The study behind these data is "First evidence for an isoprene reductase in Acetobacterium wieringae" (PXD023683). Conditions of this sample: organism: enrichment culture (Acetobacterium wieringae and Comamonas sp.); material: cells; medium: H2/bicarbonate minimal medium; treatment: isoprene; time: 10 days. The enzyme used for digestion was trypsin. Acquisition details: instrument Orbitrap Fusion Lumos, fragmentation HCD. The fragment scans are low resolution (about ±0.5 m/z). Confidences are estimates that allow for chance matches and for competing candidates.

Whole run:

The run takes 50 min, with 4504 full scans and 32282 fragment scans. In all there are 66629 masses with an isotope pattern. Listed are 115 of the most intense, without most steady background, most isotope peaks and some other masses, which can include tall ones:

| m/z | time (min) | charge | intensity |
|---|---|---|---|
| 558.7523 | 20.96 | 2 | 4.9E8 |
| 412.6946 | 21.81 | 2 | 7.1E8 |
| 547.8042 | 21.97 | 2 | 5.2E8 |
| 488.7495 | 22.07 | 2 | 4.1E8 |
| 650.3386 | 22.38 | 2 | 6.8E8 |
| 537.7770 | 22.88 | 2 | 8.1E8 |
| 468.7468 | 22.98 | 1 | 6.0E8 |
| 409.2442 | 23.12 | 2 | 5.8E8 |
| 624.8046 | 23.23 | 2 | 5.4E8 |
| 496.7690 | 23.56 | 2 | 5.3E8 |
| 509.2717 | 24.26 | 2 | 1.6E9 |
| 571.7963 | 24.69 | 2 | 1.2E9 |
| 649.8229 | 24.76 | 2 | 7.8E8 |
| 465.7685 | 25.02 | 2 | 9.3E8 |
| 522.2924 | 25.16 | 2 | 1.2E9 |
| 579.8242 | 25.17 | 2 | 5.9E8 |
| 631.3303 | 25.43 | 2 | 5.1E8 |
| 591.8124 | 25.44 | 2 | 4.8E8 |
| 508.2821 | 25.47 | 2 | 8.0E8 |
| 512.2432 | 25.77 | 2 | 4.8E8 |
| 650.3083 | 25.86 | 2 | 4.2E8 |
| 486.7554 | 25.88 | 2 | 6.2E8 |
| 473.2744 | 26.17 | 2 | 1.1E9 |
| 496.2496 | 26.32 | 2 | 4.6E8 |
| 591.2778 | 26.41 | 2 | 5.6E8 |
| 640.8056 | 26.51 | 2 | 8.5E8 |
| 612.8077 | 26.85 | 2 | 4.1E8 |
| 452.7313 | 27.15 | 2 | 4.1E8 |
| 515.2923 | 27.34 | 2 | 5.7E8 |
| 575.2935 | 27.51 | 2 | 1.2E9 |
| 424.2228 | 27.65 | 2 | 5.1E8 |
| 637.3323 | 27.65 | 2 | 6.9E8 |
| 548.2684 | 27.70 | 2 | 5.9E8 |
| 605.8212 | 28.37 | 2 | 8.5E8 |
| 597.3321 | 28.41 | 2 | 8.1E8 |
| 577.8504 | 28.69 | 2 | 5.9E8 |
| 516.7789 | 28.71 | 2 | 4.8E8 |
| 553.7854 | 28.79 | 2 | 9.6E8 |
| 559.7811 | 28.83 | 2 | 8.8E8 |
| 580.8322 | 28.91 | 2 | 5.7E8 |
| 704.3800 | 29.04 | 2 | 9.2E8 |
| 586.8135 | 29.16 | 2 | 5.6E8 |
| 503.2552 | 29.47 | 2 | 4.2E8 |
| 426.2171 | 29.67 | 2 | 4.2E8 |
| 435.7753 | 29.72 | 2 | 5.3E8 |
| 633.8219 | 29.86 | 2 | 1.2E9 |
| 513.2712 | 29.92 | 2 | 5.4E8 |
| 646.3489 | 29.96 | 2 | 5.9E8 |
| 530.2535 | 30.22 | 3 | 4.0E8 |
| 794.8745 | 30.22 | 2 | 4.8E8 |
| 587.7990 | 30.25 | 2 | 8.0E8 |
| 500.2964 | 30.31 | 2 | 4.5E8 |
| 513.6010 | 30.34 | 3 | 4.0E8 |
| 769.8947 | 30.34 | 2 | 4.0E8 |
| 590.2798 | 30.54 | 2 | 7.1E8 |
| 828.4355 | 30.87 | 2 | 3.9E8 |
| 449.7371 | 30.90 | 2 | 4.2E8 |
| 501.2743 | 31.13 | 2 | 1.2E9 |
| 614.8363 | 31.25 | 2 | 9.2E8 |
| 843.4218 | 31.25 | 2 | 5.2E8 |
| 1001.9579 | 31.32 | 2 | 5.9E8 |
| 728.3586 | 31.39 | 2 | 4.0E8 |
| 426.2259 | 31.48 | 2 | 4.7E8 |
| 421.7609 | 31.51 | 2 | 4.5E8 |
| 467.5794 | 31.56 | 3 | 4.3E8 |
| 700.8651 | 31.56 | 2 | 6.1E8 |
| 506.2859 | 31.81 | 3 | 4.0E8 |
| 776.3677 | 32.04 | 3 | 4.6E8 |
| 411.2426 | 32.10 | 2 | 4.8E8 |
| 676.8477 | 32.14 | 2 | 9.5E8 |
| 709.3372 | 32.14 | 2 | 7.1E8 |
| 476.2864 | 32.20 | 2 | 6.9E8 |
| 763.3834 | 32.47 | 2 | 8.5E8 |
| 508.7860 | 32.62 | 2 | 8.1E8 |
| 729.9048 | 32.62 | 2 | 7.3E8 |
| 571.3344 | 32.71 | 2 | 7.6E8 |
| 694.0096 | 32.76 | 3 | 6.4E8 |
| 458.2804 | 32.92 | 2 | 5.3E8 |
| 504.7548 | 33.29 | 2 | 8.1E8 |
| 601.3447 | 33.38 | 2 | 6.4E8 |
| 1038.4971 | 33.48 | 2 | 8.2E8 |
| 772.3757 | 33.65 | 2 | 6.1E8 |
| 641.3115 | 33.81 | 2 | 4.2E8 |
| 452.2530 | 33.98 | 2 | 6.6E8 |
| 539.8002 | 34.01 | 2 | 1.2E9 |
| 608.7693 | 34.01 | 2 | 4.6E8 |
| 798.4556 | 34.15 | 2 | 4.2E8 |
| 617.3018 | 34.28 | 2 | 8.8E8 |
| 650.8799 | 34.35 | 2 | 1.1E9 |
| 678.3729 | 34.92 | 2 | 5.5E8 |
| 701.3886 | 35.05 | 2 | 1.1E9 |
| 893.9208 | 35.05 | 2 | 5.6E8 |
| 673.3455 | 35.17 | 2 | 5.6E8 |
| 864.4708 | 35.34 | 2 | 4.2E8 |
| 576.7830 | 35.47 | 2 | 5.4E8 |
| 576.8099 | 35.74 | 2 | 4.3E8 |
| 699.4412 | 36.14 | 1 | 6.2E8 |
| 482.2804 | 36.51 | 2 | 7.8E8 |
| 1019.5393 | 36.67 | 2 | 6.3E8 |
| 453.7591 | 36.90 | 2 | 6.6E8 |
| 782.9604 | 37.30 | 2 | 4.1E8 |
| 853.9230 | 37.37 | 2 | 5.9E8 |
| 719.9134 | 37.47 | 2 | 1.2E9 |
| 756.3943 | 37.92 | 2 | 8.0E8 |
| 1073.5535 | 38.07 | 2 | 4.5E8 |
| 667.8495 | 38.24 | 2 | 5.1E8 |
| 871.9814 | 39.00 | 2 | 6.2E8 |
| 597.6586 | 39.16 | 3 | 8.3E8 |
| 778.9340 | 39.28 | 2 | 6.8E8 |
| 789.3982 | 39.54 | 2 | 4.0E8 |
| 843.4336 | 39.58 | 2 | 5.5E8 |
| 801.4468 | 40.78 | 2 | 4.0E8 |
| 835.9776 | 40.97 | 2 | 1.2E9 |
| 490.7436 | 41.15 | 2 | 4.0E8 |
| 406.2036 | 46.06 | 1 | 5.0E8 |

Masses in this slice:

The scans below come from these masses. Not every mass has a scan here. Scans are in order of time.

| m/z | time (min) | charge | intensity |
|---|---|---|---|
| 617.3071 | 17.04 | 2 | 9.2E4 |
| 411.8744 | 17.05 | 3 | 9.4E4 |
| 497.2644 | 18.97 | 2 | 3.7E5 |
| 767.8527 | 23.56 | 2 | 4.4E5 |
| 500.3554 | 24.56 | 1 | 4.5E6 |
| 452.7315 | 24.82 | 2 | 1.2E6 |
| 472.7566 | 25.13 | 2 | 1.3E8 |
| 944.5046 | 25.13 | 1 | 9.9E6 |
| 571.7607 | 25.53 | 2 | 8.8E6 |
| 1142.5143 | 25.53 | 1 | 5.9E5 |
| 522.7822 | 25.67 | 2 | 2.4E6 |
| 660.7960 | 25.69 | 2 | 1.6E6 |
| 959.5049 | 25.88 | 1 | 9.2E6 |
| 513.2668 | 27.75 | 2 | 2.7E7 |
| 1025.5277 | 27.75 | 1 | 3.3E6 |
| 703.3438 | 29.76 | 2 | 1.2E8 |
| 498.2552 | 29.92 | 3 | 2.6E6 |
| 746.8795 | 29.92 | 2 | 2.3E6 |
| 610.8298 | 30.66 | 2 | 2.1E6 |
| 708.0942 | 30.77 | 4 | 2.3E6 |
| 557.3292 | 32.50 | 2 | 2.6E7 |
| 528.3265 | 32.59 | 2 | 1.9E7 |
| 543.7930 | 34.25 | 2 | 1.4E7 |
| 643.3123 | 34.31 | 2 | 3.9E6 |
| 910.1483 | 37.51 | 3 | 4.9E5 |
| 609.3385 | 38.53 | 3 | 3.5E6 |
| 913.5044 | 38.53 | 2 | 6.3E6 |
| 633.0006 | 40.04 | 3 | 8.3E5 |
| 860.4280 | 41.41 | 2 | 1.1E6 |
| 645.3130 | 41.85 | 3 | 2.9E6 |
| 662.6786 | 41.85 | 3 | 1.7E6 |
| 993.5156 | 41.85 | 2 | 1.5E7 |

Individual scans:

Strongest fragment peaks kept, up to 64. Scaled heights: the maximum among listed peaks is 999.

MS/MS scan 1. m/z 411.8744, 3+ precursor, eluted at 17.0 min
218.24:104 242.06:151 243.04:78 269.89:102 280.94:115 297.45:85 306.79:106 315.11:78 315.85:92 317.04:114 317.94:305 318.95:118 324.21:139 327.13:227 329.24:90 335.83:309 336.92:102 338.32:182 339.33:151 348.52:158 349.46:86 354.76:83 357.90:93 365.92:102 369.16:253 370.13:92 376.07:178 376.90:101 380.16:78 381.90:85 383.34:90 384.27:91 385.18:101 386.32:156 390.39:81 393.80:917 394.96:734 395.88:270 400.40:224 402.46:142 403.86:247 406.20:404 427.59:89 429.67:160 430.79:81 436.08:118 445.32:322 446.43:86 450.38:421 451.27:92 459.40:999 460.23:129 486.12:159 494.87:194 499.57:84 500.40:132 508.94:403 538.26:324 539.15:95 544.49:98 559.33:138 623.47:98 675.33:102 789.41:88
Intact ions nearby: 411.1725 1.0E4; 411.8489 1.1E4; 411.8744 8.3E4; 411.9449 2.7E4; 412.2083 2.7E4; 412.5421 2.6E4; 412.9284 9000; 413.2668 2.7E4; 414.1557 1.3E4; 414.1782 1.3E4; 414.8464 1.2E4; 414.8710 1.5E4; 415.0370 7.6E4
Fragment assignments:
y2 +AK: 218.24
y4 +QV: 445.32
y5 +N: 559.33
b4: 538.26
b5 +H: 675.33
b5 2+: 338.32
b6 +N: 789.41
b7 2+ +Q: 459.40
b8 2+ +V: 508.94
b7-H2O 2+: 450.38
y3 or y8 3+: 317.04
y4 13C: 446.43
b4 13C: 539.15
First choice: ERHDHNQVAK
Estimated probability: 99%

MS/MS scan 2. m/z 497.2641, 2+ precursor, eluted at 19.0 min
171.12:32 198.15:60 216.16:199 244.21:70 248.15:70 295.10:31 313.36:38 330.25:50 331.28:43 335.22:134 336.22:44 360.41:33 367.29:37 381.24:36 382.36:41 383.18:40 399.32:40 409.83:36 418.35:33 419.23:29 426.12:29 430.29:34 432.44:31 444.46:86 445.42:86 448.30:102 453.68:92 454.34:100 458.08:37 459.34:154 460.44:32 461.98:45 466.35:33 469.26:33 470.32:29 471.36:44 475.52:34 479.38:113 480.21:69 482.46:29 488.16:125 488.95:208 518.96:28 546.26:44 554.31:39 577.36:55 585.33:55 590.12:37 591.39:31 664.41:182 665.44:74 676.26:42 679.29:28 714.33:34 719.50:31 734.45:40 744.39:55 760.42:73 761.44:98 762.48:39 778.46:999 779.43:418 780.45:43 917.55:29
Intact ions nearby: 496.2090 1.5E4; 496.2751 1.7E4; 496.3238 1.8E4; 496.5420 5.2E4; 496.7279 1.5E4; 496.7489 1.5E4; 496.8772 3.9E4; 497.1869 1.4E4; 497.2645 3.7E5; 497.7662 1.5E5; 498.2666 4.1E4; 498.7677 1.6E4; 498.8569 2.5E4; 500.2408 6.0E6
Fragment assignments:
y2 +TK: 248.15
y3 +S: 335.22
y4 +I: 448.30
y5 +E: 577.36
y6 +S: 664.41
y7 +N: 778.46
y8 2+ +K: 453.68
b2 +SK: 216.16
b3 +N: 330.25
b5 +SE: 546.26
y4-H2O: 430.29
y7-H2O: 760.42
y7-NH3: 761.44
b2-H2O: 198.15
b4-H2O: 399.32
parent-H2O 2+: 488.16
y6 13C: 665.44
y7-NH3 13C: 762.48
y7 13C: 779.43
First choice: SKNSEISTK
Estimated probability: 99%

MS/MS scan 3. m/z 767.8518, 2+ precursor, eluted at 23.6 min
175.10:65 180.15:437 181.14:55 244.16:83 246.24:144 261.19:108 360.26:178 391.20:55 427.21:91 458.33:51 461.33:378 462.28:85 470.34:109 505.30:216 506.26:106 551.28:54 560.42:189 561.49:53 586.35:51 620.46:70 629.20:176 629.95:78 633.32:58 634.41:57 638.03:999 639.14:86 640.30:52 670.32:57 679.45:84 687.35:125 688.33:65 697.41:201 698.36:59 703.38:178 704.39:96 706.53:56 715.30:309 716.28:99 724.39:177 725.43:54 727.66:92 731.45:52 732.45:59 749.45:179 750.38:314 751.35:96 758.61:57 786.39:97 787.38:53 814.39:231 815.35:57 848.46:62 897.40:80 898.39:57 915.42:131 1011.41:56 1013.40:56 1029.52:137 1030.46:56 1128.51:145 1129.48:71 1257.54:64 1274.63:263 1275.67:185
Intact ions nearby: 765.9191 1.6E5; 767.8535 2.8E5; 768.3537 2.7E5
Fragment assignments: none made
First choice: none found

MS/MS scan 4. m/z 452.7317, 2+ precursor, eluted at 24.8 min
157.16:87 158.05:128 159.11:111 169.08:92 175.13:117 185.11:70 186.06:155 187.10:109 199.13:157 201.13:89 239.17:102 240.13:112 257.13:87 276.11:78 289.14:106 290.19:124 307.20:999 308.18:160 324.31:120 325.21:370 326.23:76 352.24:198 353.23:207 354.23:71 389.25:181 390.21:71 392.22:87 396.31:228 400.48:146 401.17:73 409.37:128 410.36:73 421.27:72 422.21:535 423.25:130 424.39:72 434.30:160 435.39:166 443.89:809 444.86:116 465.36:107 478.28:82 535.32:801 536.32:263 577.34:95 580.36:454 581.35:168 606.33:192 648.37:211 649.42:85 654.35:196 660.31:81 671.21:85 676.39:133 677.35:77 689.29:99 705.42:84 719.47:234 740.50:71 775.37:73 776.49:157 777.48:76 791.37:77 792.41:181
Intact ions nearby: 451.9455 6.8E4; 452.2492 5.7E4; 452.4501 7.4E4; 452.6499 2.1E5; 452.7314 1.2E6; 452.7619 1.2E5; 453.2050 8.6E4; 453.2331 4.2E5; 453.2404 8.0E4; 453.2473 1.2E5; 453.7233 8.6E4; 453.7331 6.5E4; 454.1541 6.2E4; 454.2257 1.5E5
Fragment assignments:
y2 +C[Carbamidomethyl]K: 307.20
y3 +D: 422.21
y4 +I: 535.32
y5 +I: 648.37
y6 +A: 719.47
y7 +G: 776.49
b2 +QG: 186.06
b3 +A: 257.13
y2-H2O: 289.14
y2-NH3: 290.19
b2-NH3: 169.08
b3-H2O: 239.17
b3-NH3: 240.13
b4-H2O: 352.24
b4-NH3: 353.23
b5-H2O: 465.36
b6-H2O: 580.36
b7-H2O: 740.50
a2: 158.05
parent-H2O 2+: 443.89
b4-NH3 13C: 354.23
y3 13C: 423.25
y4 13C: 536.32
y5 13C: 649.42
y7 13C: 777.48
First choice: QGAIIDC[Carbamidomethyl]K
Estimated probability: 99%

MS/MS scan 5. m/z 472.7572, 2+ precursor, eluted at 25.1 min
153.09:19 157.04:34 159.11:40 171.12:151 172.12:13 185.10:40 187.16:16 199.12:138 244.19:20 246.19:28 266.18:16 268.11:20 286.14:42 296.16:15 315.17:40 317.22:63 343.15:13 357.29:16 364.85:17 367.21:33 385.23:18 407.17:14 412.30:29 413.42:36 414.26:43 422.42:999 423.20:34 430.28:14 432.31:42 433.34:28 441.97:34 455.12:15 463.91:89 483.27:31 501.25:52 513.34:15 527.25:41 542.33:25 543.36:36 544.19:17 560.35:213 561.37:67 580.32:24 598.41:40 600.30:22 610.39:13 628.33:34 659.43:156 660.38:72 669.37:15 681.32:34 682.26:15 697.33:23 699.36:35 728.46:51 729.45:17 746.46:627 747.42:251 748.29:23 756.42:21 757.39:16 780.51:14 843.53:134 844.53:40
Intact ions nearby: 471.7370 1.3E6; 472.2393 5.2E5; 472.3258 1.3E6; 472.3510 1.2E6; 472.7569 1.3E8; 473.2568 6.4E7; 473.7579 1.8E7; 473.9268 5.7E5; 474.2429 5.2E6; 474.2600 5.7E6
Fragment assignments:
y2 +VK: 246.19
y3 +A: 317.22
y4 +D: 432.31
y5 +Q: 560.35
y6 +V: 659.43
y7 +S: 746.46
y8 +P: 843.53
y8 2+: 422.42
b2 +TP: 199.12
b3 +S: 286.14
b5 +VQ: 513.34
b6 +D: 628.33
b7 +A: 699.36
y4-H2O: 414.26
y5-H2O: 542.33
y5-NH3: 543.36
y7-H2O: 728.46
b3-H2O: 268.11
b4-H2O: 367.21
b7-H2O: 681.32
a2: 171.12
a6: 600.30
parent-H2O 2+: 463.91
y5-NH3 13C: 544.19
y5 13C: 561.37
y6 13C: 660.38
y7 13C: 747.42
y8 13C: 844.53
First choice: TPSVQDAVK
Estimated probability: 99%

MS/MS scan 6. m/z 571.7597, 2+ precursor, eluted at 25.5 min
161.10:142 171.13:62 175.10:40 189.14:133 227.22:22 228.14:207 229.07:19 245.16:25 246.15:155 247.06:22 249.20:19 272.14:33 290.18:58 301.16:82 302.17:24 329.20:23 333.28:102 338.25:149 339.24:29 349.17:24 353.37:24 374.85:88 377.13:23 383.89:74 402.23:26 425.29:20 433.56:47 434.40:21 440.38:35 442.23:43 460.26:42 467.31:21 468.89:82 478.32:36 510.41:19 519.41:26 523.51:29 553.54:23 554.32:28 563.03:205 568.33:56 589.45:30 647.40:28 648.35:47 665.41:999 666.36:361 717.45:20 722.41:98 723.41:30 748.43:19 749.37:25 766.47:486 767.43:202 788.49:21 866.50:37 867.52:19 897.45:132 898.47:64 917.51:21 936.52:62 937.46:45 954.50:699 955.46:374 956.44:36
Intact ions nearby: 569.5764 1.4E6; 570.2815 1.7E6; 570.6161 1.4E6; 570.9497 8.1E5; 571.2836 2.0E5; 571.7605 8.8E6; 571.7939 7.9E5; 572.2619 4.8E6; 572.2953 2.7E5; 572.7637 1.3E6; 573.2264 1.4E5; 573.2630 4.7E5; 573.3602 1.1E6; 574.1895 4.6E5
Fragment assignments:
y1 +R: 175.10
y2 +Y: 338.25
y3 +E: 467.31
y4 +T: 568.33
y5 +P: 665.41
y5 2+: 333.28
y6 +T: 766.47
y6 2+: 383.89
y7 +M: 897.45
y8 +G: 954.50
b2 +ST: 189.14
b3 +G: 246.15
b4 +M: 377.13
b5 +T: 478.32
y5-H2O: 647.40
y6-H2O: 748.43
y6-NH3: 749.37
y6-H2O 2+: 374.85
y8-H2O: 936.52
y8-H2O 2+: 468.89
b2-H2O: 171.13
b3-H2O: 228.14
b5-H2O: 460.26
a2: 161.10
a4: 349.17
parent-H2O 2+: 563.03
y5 13C: 666.36
y6 13C: 767.43
y7 13C: 898.47
y8 13C: 955.46
First choice: STGMTPTEYR
Estimated probability: 99%

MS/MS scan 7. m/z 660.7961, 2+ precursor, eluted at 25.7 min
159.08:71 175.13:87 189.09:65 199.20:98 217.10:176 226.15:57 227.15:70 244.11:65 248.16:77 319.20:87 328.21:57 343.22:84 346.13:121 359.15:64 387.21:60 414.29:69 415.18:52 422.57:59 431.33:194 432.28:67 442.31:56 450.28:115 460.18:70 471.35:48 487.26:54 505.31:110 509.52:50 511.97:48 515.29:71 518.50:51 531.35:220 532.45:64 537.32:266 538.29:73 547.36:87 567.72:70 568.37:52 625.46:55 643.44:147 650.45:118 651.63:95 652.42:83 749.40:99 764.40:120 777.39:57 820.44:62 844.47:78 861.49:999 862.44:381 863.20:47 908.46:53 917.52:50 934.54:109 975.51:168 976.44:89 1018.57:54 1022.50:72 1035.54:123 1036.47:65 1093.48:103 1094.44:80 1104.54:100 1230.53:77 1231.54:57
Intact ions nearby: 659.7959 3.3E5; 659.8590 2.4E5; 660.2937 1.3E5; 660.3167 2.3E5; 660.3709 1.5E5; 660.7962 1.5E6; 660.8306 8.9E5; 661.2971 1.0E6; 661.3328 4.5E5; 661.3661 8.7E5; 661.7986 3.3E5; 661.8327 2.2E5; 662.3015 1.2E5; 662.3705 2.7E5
Fragment assignments:
y1 +R: 175.13
y4 +SGM: 450.28
y5 +S: 537.32
y6 +L: 650.45
y7 +N: 764.40
y8 +P: 861.49
y8 2+: 431.33
y9 +N: 975.51
y10 +E: 1104.54
b2 +TD: 217.10
b3 +E: 346.13
b4 +N: 460.18
y8-NH3: 844.47
b2-H2O: 199.20
b3-H2O: 328.21
b4-H2O: 442.31
a2: 189.09
y5 13C: 538.29
y8 13C: 862.44
y9 13C: 976.44
First choice: TDENPNLSSGMR
Estimated probability: 99%

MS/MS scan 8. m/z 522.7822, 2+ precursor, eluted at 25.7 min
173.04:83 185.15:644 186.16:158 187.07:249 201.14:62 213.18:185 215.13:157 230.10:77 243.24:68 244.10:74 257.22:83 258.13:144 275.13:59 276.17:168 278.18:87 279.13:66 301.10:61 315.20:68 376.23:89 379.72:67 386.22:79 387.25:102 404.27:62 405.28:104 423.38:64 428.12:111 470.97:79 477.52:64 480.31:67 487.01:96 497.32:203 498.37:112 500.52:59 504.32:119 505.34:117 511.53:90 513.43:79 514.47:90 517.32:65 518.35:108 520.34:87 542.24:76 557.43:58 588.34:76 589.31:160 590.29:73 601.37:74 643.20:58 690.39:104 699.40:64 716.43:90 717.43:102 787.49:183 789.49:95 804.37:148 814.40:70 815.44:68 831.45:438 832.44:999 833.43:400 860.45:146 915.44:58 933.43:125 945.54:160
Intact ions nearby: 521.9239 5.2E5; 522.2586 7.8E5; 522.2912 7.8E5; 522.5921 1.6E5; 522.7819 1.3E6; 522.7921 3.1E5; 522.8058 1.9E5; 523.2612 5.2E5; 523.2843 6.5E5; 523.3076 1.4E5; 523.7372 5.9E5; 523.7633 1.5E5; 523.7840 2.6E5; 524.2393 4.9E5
Fragment assignments:
y2 +QK: 275.13
y3 +E: 404.27
y4 +I: 517.32
y5 +A: 588.34
y6 +Q[Deamidated]: 717.43
y7 +D: 832.44
y8 +I: 945.54
b2 +VI: 213.18
y2-H2O: 257.22
y2-NH3: 258.13
y3-H2O: 386.22
y3-NH3: 387.25
y6-H2O: 699.40
y7-H2O: 814.40
a2: 185.15
y7 13C: 833.43
First choice: VIDQ[Deamidated]AIEQK
Estimated probability: 75%
Could also be: VIDQAIEQ[Deamidated]K (15%)
The peaks do not settle the modification site.

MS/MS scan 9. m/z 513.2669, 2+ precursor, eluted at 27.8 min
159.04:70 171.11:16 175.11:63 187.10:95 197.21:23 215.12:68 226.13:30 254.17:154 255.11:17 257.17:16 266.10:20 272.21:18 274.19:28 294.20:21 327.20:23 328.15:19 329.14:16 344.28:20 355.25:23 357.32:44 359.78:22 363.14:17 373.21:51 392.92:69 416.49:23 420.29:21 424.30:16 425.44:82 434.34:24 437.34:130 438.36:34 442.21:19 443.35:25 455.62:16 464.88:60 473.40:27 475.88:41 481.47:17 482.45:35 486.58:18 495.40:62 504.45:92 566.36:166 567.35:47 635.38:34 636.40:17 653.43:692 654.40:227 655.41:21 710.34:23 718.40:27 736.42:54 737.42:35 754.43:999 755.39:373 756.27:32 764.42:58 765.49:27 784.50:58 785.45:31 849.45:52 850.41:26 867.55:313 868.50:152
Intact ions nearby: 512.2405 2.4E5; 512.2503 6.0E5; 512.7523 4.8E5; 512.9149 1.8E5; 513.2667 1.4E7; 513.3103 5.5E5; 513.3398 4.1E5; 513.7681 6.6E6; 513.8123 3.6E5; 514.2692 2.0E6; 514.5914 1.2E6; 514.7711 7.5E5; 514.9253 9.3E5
Fragment assignments:
y1 +R: 175.11
y2 +V: 274.19
y3 +Y: 437.34
y4 +E: 566.36
y5 +S: 653.43
y5 2+: 327.20
y6 +T: 754.43
y7 +L: 867.55
y7 2+: 434.34
b2 +GT: 159.04
b3 +L: 272.21
b4 +T: 373.21
y3-NH3: 420.29
y5-H2O: 635.38
y6-H2O: 736.42
y7-H2O: 849.45
y7-H2O 2+: 425.44
b3-H2O: 254.17
b4-H2O: 355.25
parent-H2O 2+: 504.45
y3 13C: 438.36
y4 13C: 567.35
y5 13C: 654.40
y6 13C: 755.39
y7 13C: 868.50
First choice: GTLTSEYVR
Estimated probability: 99%

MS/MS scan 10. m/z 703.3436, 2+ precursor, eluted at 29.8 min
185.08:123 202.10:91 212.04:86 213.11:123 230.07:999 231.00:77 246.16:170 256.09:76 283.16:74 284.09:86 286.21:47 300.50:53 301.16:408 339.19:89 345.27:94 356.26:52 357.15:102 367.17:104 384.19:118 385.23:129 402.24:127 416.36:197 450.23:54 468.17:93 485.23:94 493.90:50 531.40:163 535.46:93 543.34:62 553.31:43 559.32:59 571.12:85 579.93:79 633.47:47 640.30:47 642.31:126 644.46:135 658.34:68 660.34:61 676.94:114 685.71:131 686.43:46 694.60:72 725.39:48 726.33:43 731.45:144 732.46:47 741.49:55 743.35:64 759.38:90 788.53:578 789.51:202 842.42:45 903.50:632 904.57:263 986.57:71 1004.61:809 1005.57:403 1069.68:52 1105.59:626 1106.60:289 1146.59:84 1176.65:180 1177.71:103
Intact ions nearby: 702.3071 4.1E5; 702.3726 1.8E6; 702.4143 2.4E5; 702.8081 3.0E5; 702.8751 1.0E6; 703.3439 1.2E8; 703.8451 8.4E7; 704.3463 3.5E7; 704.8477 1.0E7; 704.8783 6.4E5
Fragment assignments:
y2 +VK: 246.16
y3 +V: 345.27
y4 +A: 416.36
y5 +D: 531.40
y6 +L: 644.46
y7 +S: 731.45
y8 +G: 788.53
y9 +D: 903.50
y10 +T: 1004.61
y11 +T: 1105.59
y11 2+: 553.31
y12 +A: 1176.65
b2 +DN: 230.07
b3 +A: 301.16
b4 +T: 402.24
y10-H2O: 986.57
y10-H2O 2+: 493.90
y12-H2O 2+: 579.93
b2-H2O: 212.04
b2-NH3: 213.11
b3-H2O: 283.16
b3-NH3: 284.09
b4-H2O: 384.19
b4-NH3: 385.23
b5-H2O: 485.23
b7-NH3: 658.34
a2: 202.10
parent-H2O 2+: 694.60
y7 13C: 732.46
y8 13C: 789.51
y9 13C: 904.57
y10 13C: 1005.57
y11 13C: 1106.60
y12 13C: 1177.71
First choice: DNATTDGSLDAVVK
Estimated probability: 99%

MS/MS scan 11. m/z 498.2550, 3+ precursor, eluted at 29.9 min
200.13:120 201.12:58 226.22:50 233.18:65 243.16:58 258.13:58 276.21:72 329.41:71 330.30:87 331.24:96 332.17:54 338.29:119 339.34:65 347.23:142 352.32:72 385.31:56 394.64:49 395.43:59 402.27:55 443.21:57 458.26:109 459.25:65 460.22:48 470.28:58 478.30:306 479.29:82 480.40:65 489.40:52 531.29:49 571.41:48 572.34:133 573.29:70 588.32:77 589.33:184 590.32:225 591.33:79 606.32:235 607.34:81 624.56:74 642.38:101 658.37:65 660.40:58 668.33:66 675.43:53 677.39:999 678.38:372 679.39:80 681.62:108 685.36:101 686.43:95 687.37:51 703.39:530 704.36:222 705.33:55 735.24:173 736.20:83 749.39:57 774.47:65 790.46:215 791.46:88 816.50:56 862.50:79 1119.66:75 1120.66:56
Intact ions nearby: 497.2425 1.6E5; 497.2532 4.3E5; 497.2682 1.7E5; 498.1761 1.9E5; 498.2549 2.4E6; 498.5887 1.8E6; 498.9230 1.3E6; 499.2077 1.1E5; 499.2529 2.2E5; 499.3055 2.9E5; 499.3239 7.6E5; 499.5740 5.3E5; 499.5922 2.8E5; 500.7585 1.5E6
Fragment assignments:
y2 +EK: 276.21
y3 +A: 347.23
y4 +M: 478.30
y5 +Q: 606.32
y6 +A: 677.39
y7 +I: 790.46
y10 +SEL: 1119.66
y11 2+ +K: 624.56
y12 2+ +N: 681.62
b5: 590.32
b6 +L: 703.39
b6 2+: 352.32
b7 +I: 816.50
y5-H2O: 588.32
y5-NH3: 589.33
b5-H2O: 572.34
b6-H2O: 685.36
y6-H2O 2+ or y3-NH3: 330.30
y4 13C: 479.29
b5 13C: 591.33
y5 13C: 607.34
y6 13C: 678.38
b6 13C: 704.36
y7 13C: 791.46
y10 13C: 1120.66
First choice: MNKSELIAQMAEK
Estimated probability: 99%

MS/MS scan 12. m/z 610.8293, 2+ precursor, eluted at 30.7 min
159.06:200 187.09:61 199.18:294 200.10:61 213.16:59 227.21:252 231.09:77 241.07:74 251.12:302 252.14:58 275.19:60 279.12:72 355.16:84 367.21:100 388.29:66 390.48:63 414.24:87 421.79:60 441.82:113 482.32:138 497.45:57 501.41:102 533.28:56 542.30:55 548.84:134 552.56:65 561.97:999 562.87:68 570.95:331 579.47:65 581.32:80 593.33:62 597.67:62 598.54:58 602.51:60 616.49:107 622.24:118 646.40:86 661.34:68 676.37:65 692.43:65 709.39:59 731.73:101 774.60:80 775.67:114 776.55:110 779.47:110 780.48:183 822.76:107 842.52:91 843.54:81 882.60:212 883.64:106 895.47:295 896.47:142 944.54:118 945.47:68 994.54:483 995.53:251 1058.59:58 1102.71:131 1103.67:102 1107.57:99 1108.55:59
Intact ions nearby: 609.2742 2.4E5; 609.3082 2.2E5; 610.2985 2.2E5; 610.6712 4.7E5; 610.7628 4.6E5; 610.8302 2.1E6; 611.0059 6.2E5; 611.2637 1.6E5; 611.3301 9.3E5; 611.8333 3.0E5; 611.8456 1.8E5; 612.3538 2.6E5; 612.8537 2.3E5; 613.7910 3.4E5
Fragment assignments:
y3 +YGK: 367.21
y4 +D: 482.32
y5 +V: 581.32
y6 +Q: 709.39
y6 2+: 355.16
y7 +A: 780.48
y8 +D: 895.47
y9 +V: 994.54
y10 +L: 1107.57
b2 +IL: 227.21
y2-NH3: 187.09
y6-NH3: 692.43
a2: 199.18
y8 13C: 896.47
y9 13C: 995.53
y10 13C: 1108.55
First choice: ILVDAQVDYGK
Estimated probability: 99%

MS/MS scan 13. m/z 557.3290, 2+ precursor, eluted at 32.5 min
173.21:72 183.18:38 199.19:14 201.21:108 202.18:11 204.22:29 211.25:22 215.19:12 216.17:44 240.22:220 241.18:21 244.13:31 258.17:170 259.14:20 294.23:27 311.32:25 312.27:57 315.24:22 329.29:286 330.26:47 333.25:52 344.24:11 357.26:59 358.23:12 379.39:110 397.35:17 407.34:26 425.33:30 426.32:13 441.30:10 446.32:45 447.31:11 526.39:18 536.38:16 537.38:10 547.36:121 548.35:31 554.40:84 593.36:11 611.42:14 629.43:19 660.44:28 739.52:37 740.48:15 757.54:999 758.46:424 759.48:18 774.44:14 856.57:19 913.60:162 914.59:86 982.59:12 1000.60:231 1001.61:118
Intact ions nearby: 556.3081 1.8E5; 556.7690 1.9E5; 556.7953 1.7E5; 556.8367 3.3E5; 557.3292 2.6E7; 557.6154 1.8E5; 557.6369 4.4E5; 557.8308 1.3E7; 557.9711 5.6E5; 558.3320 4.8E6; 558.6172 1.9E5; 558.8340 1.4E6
Fragment assignments:
y2 +GK: 204.22
y3 +E: 333.25
y4 +I: 446.32
y5 +T: 547.36
y6 +I: 660.44
y7 +P: 757.54
y7 2+: 379.39
y9 +GV: 913.60
y10 +S: 1000.60
b2 +IS: 201.21
b3 +G: 258.17
b4 +V: 357.26
y3-H2O: 315.24
y7-H2O: 739.52
b2-H2O: 183.18
b3-H2O: 240.22
a2: 173.21
a4: 329.29
b4 13C: 358.23
y4 13C: 447.31
y7 13C: 758.46
y9 13C: 914.59
y10 13C: 1001.61
First choice: ISGVPITIEGK
Estimated probability: 99%

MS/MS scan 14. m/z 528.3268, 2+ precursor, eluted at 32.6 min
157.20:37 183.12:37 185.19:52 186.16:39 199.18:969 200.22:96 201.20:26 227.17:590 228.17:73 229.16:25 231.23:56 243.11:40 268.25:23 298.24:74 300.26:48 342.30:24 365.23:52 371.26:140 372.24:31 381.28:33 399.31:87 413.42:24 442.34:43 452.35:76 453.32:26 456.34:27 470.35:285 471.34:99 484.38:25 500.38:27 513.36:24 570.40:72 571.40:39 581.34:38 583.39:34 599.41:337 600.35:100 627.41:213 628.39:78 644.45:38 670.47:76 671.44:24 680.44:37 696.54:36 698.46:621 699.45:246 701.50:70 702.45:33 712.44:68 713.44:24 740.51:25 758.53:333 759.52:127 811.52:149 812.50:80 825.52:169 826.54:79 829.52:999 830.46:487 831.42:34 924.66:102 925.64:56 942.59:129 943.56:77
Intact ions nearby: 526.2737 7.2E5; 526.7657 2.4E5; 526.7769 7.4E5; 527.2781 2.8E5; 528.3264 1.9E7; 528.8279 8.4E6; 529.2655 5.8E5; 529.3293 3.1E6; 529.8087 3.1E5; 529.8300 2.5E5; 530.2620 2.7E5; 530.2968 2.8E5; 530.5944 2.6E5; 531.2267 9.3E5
Fragment assignments:
y2 +VI: 231.23
y6: 644.45
y7 +G: 701.50
y8 +G: 758.53
y9 +A: 829.52
y10 +L: 942.59
b2 +IL: 227.17
b3 +A: 298.24
b8: 696.54
b9 +E: 825.52
b10 +V: 924.66
y5-NH3: 570.40
y6-NH3: 627.41
y8-H2O: 740.51
y9-H2O: 811.52
a2: 199.18
y6-NH3 13C: 628.39
y7 13C: 702.45
y8 13C: 759.52
b9 13C: 826.54
y9 13C: 830.46
y10 13C: 943.56
First choice: ILAGGGKVEVI
Estimated probability: 99%

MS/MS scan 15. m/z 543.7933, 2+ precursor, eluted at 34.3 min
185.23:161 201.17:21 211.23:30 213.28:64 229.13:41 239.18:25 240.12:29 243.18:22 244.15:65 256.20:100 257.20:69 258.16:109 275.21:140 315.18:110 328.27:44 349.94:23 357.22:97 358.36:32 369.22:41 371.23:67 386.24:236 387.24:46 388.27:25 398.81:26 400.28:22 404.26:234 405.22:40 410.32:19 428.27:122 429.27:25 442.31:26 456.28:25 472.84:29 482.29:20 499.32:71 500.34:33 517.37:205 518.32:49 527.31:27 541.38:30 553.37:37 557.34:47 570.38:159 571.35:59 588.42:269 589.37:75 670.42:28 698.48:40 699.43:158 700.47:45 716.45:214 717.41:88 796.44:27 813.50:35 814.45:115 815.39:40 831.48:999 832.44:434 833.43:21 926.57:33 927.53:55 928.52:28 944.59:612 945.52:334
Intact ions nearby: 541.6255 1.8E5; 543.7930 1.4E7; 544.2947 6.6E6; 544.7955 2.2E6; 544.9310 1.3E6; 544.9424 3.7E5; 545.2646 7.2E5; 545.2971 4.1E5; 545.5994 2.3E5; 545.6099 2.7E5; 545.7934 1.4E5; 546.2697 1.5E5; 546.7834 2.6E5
Fragment assignments:
y2 +QK: 275.21
y3 +E: 404.26
y4 +I: 517.37
y5 +A: 588.42
y6 +Q: 716.45
y7 +D: 831.48
y8 +I: 944.59
y8 2+: 472.84
b2 +[Carbamyl]-VI: 256.20
b3 +D: 371.23
b5 +QA: 570.38
y2-NH3: 258.16
y3-H2O: 386.24
y6-H2O: 698.48
y6-NH3: 699.43
y7-H2O: 813.50
y7-NH3: 814.45
y8-H2O: 926.57
y8-NH3: 927.53
b4-NH3: 482.29
b5-NH3: 553.37
y3 13C: 405.22
y4 13C: 518.32
y5 13C: 589.37
y6-NH3 13C: 700.47
y6 13C: 717.41
y7-NH3 13C: 815.39
y7 13C: 832.44
y8-NH3 13C: 928.52
y8 13C: 945.52
First choice: [Carbamyl]-VIDQAIEQK
Estimated probability: 80%

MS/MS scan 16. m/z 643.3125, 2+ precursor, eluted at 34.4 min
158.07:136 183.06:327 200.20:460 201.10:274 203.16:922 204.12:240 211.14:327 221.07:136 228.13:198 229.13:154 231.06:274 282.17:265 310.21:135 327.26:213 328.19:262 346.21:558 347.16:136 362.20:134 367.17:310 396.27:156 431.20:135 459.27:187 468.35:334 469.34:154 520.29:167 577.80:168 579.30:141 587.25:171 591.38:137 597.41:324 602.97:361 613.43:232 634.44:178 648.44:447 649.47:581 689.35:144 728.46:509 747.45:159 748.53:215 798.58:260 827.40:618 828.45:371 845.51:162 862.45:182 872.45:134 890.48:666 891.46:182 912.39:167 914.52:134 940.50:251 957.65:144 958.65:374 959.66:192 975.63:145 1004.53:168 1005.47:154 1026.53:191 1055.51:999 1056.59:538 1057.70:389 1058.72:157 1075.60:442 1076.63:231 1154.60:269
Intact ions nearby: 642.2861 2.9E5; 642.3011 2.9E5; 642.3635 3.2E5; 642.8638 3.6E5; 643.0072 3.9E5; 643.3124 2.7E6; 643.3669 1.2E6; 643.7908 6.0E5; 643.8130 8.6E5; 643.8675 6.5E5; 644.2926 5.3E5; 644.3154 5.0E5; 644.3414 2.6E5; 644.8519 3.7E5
Fragment assignments:
y3 +YGK: 367.17
y4 +T: 468.35
y5 +E: 597.41
y6 +M: 728.46
y7 +V: 827.40
y8 +I: 940.50
y9 +D: 1055.51
y10 +V: 1154.60
y10 2+: 577.80
b2 +MV: 231.06
b3 +D: 346.21
b4 +I: 459.27
b6 +VM: 689.35
y5-H2O: 579.30
b3-H2O: 328.19
a2: 203.16
a4: 431.20
parent-H2O 2+: 634.44
y7 13C: 828.45
y9 13C: 1056.59
First choice: MVDIVMETYGK
Estimated probability: 99%

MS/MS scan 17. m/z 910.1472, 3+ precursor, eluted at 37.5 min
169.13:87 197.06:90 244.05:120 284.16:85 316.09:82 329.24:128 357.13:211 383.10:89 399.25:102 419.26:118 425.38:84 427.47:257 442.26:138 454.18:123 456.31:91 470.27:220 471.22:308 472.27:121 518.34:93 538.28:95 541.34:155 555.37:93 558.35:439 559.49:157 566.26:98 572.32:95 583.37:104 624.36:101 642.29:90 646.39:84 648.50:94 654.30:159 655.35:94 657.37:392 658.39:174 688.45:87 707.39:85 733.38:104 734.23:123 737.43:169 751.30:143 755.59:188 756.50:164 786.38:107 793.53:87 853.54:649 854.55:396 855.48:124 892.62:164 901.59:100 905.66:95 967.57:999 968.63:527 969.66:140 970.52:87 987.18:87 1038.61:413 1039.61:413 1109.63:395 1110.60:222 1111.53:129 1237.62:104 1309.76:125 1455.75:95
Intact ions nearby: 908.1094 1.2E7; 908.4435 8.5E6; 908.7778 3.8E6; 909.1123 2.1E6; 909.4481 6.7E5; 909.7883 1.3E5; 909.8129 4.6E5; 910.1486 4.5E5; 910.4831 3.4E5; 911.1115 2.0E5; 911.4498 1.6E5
Fragment assignments:
y4: 471.22
y5 +S: 558.35
y6 +V: 657.37
y7 +V: 756.50
y8 +P: 853.54
y8 2+: 427.47
y10 +GG: 967.57
y11 +A: 1038.61
y12 +A: 1109.63
y14 +SL: 1309.76
y21 2+: 987.18
b3 +ADG: 244.05
b4 +L: 357.13
b5 +I: 470.27
b6 +I: 583.37
b7 +A: 654.30
b8 +T: 755.59
y5-NH3: 541.34
y9-H2O: 892.62
y14-H2O 2+: 646.39
y15-NH3: 1455.75
b2-H2O: 169.13
a5: 442.26
a4 or y6 2+: 329.24
a6 or y12 2+: 555.37
y4 13C: 472.27
y5 13C: 559.49
y6 13C: 658.39
y8 13C: 854.55
y10 13C: 968.63
y12 13C: 1110.60
First choice: ADGLIIATPTGSTGYSLAAGGPVVSPQAR at M+1
Estimated probability: 99%

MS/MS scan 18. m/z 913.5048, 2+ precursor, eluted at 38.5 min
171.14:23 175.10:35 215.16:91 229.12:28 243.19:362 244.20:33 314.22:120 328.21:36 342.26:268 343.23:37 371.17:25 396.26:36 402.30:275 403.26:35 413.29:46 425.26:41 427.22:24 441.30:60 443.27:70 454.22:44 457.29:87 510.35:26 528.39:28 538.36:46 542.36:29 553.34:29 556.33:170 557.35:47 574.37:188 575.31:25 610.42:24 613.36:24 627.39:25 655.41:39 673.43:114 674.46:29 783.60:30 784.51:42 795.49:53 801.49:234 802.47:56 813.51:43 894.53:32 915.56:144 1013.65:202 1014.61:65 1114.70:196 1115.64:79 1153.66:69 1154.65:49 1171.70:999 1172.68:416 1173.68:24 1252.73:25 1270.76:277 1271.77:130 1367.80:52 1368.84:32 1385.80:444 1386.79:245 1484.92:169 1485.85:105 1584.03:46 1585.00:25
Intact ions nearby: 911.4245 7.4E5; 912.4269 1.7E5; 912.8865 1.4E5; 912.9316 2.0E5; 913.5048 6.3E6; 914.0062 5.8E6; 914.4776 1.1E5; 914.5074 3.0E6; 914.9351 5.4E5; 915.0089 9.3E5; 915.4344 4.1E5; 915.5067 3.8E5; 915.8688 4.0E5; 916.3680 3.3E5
Fragment assignments:
y1 +R: 175.10
y4 +GVA: 402.30
y6 +GD: 574.37
y7 +V: 673.43
y8 +Q: 801.49
y10 +VI: 1013.65
y11 +T: 1114.70
y12 +G: 1171.70
y13 +V: 1270.76
y14 +D: 1385.80
y15 +V: 1484.92
y16 +V: 1584.03
b2 +LE: 243.19
b3 +V: 342.26
b4 +V: 441.30
b5 +D: 556.33
b8 +VGT: 813.51
y2-NH3: 229.12
y3-NH3: 328.21
y8-NH3: 784.51
y14-H2O: 1367.80
b5-H2O: 538.36
b8-H2O: 795.49
b9-H2O: 894.53
a2: 215.16
a3: 314.22
a4: 413.29
a5: 528.39
a6: 627.39
y4 13C: 403.26
y6 13C: 575.31
y7 13C: 674.46
y8 13C: 802.47
y10 13C: 1014.61
y11 13C: 1115.64
y12 13C: 1172.68
y13 13C: 1271.77
y14 13C: 1386.79
y15 13C: 1485.85
y16 13C: 1585.00
First choice: LEVVDVGTVIQVGDGVAR
Estimated probability: 99%

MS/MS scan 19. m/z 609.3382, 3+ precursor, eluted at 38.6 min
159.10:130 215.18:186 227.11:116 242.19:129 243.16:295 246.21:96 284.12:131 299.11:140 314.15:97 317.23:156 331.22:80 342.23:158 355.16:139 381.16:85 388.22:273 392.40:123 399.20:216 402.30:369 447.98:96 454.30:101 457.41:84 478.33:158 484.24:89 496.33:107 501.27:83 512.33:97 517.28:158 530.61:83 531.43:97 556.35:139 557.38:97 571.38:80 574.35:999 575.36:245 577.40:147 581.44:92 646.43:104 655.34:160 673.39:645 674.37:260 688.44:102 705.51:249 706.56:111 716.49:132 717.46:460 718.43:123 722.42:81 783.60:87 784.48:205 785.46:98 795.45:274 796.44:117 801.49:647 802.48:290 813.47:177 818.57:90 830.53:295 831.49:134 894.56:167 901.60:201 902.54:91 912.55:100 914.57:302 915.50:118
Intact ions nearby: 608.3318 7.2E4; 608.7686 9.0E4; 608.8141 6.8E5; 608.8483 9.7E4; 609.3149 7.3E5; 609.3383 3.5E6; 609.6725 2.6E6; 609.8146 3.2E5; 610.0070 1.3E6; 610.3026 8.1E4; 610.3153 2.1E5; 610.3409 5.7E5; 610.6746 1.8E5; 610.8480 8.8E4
Same neutral mass as scan 18, in a different charge state and at about the same time. Recurring here: scan 18's b2, b3, b5, b8, y4, y6, y7 and y8.
Fragment assignments:
y2 +AR: 246.21
y4 +GV: 402.30
y5 +D: 517.28
y6 +G: 574.35
y7 +V: 673.39
y8 +Q: 801.49
y9 +I: 914.57
b2 +LE: 243.16
b3 +V: 342.23
b5 +VD: 556.35
b8 +VGT: 813.47
b9 +V: 912.55
b8-H2O: 795.45
b9-H2O: 894.56
a2: 215.18
b11 2+ or y12-H2O 2+: 577.40
y6 13C: 575.36
y7 13C: 674.37
b8-H2O 13C: 796.44
y8 13C: 802.48
y9 13C: 915.50
First choice: LEVVDVGTVIQVGDGVAR
Estimated probability: 99%

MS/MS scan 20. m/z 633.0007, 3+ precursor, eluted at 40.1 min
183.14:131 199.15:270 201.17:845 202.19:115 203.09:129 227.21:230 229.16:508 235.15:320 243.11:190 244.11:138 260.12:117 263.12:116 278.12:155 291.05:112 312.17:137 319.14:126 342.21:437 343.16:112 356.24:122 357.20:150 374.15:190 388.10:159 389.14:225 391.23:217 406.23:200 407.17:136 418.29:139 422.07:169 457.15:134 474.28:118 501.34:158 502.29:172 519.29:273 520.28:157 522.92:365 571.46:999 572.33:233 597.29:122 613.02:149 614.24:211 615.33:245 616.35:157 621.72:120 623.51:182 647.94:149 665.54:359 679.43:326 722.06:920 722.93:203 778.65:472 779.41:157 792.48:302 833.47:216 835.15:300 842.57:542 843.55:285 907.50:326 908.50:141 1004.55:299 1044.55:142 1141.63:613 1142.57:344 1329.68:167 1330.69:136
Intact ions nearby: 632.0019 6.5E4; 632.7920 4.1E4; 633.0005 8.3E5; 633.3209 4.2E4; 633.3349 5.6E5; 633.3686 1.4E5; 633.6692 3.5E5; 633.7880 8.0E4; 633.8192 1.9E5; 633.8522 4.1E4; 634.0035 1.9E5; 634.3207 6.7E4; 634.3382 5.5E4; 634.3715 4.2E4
Fragment assignments:
y5: 679.43
y6 +L: 792.48
y7 +D: 907.50
y8 +H: 1044.55
y8 2+: 522.92
y9 +P: 1141.63
y9 2+: 571.46
y10 2+ +T: 621.72
y11 +S: 1329.68
y11 2+: 665.54
y12 2+ +I: 722.06
y13 2+ +I: 778.65
y14 2+ +L: 835.15
b2 +DI: 229.16
b3 +L: 342.21
y10-H2O 2+: 613.02
b8-H2O 2+: 418.29
a2: 201.17
y7 13C: 908.50
y9 13C: 1142.57
y11 13C: 1330.69
First choice: DILIISTPHDLPMFER
Estimated probability: 99%

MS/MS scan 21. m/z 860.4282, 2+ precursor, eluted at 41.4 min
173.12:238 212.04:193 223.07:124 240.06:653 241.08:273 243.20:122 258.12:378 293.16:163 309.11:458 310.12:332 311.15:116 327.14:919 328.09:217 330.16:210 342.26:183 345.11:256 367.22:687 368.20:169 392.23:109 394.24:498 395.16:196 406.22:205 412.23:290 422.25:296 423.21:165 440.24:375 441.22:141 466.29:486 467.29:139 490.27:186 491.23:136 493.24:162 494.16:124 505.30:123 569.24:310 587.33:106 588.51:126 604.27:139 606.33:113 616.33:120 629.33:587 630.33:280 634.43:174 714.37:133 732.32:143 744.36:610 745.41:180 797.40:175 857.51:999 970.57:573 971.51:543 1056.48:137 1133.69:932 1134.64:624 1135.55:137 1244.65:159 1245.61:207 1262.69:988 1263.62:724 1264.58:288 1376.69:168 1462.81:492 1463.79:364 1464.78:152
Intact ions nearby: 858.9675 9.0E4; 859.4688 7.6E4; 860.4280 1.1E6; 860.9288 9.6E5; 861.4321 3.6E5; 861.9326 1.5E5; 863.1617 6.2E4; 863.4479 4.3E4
Fragment assignments:
y3 +GYK: 367.22
y4 +V: 466.29
y5 +Y: 629.33
y6 +D: 744.36
y7 +L: 857.51
y8 +I: 970.57
y9 +Y: 1133.69
y10 +E: 1262.69
y12 +SI: 1462.81
b2 +EQ: 258.12
b3 +S: 345.11
b5 +IE: 587.33
y2-NH3: 293.16
y10-H2O: 1244.65
y10-NH3: 1245.61
b2-H2O: 240.06
b3-H2O: 327.14
b4-H2O: 440.24
b5-H2O: 569.24
b6-H2O: 732.32
y3 13C: 368.20
y4 13C: 467.29
y5 13C: 630.33
y6 13C: 745.41
y9 13C: 1134.64
y10 13C: 1263.62
y12 13C: 1463.79
First choice: EQSIEYILDYVGYK
Estimated probability: 99%

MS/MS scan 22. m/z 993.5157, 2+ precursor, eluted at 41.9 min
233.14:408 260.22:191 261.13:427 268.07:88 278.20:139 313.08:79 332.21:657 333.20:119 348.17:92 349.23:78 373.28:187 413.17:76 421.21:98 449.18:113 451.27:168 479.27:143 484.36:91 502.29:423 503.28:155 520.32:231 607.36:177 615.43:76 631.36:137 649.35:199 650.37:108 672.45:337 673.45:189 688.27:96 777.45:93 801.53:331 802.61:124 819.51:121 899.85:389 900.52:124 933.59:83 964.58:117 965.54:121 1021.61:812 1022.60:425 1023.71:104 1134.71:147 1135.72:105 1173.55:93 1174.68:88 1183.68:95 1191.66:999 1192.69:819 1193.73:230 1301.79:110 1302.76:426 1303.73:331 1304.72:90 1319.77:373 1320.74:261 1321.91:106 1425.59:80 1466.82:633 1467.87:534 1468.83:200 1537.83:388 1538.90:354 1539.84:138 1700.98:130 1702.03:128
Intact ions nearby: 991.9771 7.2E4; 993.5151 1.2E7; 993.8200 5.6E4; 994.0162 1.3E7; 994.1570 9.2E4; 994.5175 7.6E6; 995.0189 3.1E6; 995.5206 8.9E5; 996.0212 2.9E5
Fragment assignments:
y2 +LK: 260.22
y3 +L: 373.28
y5 +LE: 615.43
y6 +G: 672.45
y7 +E: 801.53
y8 +Y: 964.58
y9 +G: 1021.61
y10 +L: 1134.71
y11 +G: 1191.66
y12 +Q: 1319.77
y13 +F: 1466.82
y14 +A: 1537.83
y15 +Y: 1700.98
y16 2+ +P: 899.85
b4: 449.18
b5 +A: 520.32
b9: 965.54
y4-H2O: 484.36
y12-H2O: 1301.79
y12-NH3: 1302.76
b3-H2O: 268.07
b6-H2O: 649.35
b7-H2O: 777.45
a4: 421.21
y4 or b5-H2O: 502.29
b6-H2O 13C: 650.37
y6 13C: 673.45
y7 13C: 802.61
y10 13C: 1135.72
y11 13C: 1192.69
y12-NH3 13C: 1303.73
y12 13C: 1320.74
y13 13C: 1467.87
y14 13C: 1538.90
y15 13C: 1702.03
First choice: TSPYAFQGLGYEGLELLK
Estimated probability: 99%

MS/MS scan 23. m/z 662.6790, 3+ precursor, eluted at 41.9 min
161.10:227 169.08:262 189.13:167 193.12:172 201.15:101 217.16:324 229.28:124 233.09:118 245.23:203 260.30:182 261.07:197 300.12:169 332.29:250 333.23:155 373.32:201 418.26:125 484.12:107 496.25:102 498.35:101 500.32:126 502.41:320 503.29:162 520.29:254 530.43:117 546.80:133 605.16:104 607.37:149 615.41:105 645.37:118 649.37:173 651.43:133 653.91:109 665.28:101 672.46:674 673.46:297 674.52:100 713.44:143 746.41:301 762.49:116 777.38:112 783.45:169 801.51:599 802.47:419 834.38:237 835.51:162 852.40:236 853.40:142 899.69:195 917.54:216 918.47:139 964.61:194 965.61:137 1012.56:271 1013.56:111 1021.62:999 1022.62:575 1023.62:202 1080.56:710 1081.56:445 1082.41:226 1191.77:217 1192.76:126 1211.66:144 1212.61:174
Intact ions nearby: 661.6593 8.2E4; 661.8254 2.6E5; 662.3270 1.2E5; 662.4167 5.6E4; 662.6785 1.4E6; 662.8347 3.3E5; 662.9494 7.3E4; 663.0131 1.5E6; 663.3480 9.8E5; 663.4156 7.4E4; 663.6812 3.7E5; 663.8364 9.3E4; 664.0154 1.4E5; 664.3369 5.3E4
Same neutral mass as scan 22, at another charge and at about the same time. Recurring here: that scan's y3, y5, y6, y7, y8, y9, y11 and y16 2+.
Fragment assignments:
y2 +LK: 260.30
y3 +L: 373.32
y4 +E: 502.41
y5 +L: 615.41
y6 +G: 672.46
y7 +E: 801.51
y8 +Y: 964.61
y9 +G: 1021.62
y11 +GL: 1191.77
y16 2+: 899.69
b2 +TS: 189.13
b5 +PYA: 520.29
b8 +FQG: 852.40
b7-H2O: 777.38
b8-H2O: 834.38
a2: 161.10
y6 13C: 673.46
b8-H2O 13C: 835.51
b8 13C: 853.40
y9 13C: 1022.62
y11 13C: 1192.76
First choice: TSPYAFQGLGYEGLELLK
Estimated probability: 99%

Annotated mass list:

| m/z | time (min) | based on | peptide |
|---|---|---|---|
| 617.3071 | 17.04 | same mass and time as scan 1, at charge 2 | ERHDHNQVAK |
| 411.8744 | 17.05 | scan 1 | ERHDHNQVAK |
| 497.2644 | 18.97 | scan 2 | SKNSEISTK |
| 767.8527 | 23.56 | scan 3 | unassigned |
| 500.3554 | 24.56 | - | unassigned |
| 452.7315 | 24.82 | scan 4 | QGAIIDC[Carbamidomethyl]K |
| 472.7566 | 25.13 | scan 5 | TPSVQDAVK |
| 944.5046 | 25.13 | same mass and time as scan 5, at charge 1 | TPSVQDAVK |
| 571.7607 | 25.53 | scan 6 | STGMTPTEYR |
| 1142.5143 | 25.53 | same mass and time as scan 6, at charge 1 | STGMTPTEYR |
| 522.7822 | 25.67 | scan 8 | VIDQ[Deamidated]AIEQK (site uncertain) |
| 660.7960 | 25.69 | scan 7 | TDENPNLSSGMR |
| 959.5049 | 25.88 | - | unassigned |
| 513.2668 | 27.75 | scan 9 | GTLTSEYVR |
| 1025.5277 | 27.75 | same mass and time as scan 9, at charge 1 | GTLTSEYVR |
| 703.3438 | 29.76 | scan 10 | DNATTDGSLDAVVK |
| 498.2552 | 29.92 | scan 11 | MNKSELIAQMAEK |
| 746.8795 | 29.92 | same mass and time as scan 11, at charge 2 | MNKSELIAQMAEK |
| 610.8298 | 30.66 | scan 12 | ILVDAQVDYGK |
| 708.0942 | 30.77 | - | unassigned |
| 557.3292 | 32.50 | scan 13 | ISGVPITIEGK |
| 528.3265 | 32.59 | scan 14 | ILAGGGKVEVI |
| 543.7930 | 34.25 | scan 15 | [Carbamyl]-VIDQAIEQK (uncertain) |
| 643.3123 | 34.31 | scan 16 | MVDIVMETYGK |
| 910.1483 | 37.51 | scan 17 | ADGLIIATPTGSTGYSLAAGGPVVSPQAR at M+1 |
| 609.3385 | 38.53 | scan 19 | LEVVDVGTVIQVGDGVAR |
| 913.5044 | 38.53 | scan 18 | LEVVDVGTVIQVGDGVAR |
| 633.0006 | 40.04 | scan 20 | DILIISTPHDLPMFER |
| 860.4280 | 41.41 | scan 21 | EQSIEYILDYVGYK |
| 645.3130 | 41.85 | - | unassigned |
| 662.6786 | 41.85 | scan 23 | TSPYAFQGLGYEGLELLK |
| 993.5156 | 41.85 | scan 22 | TSPYAFQGLGYEGLELLK |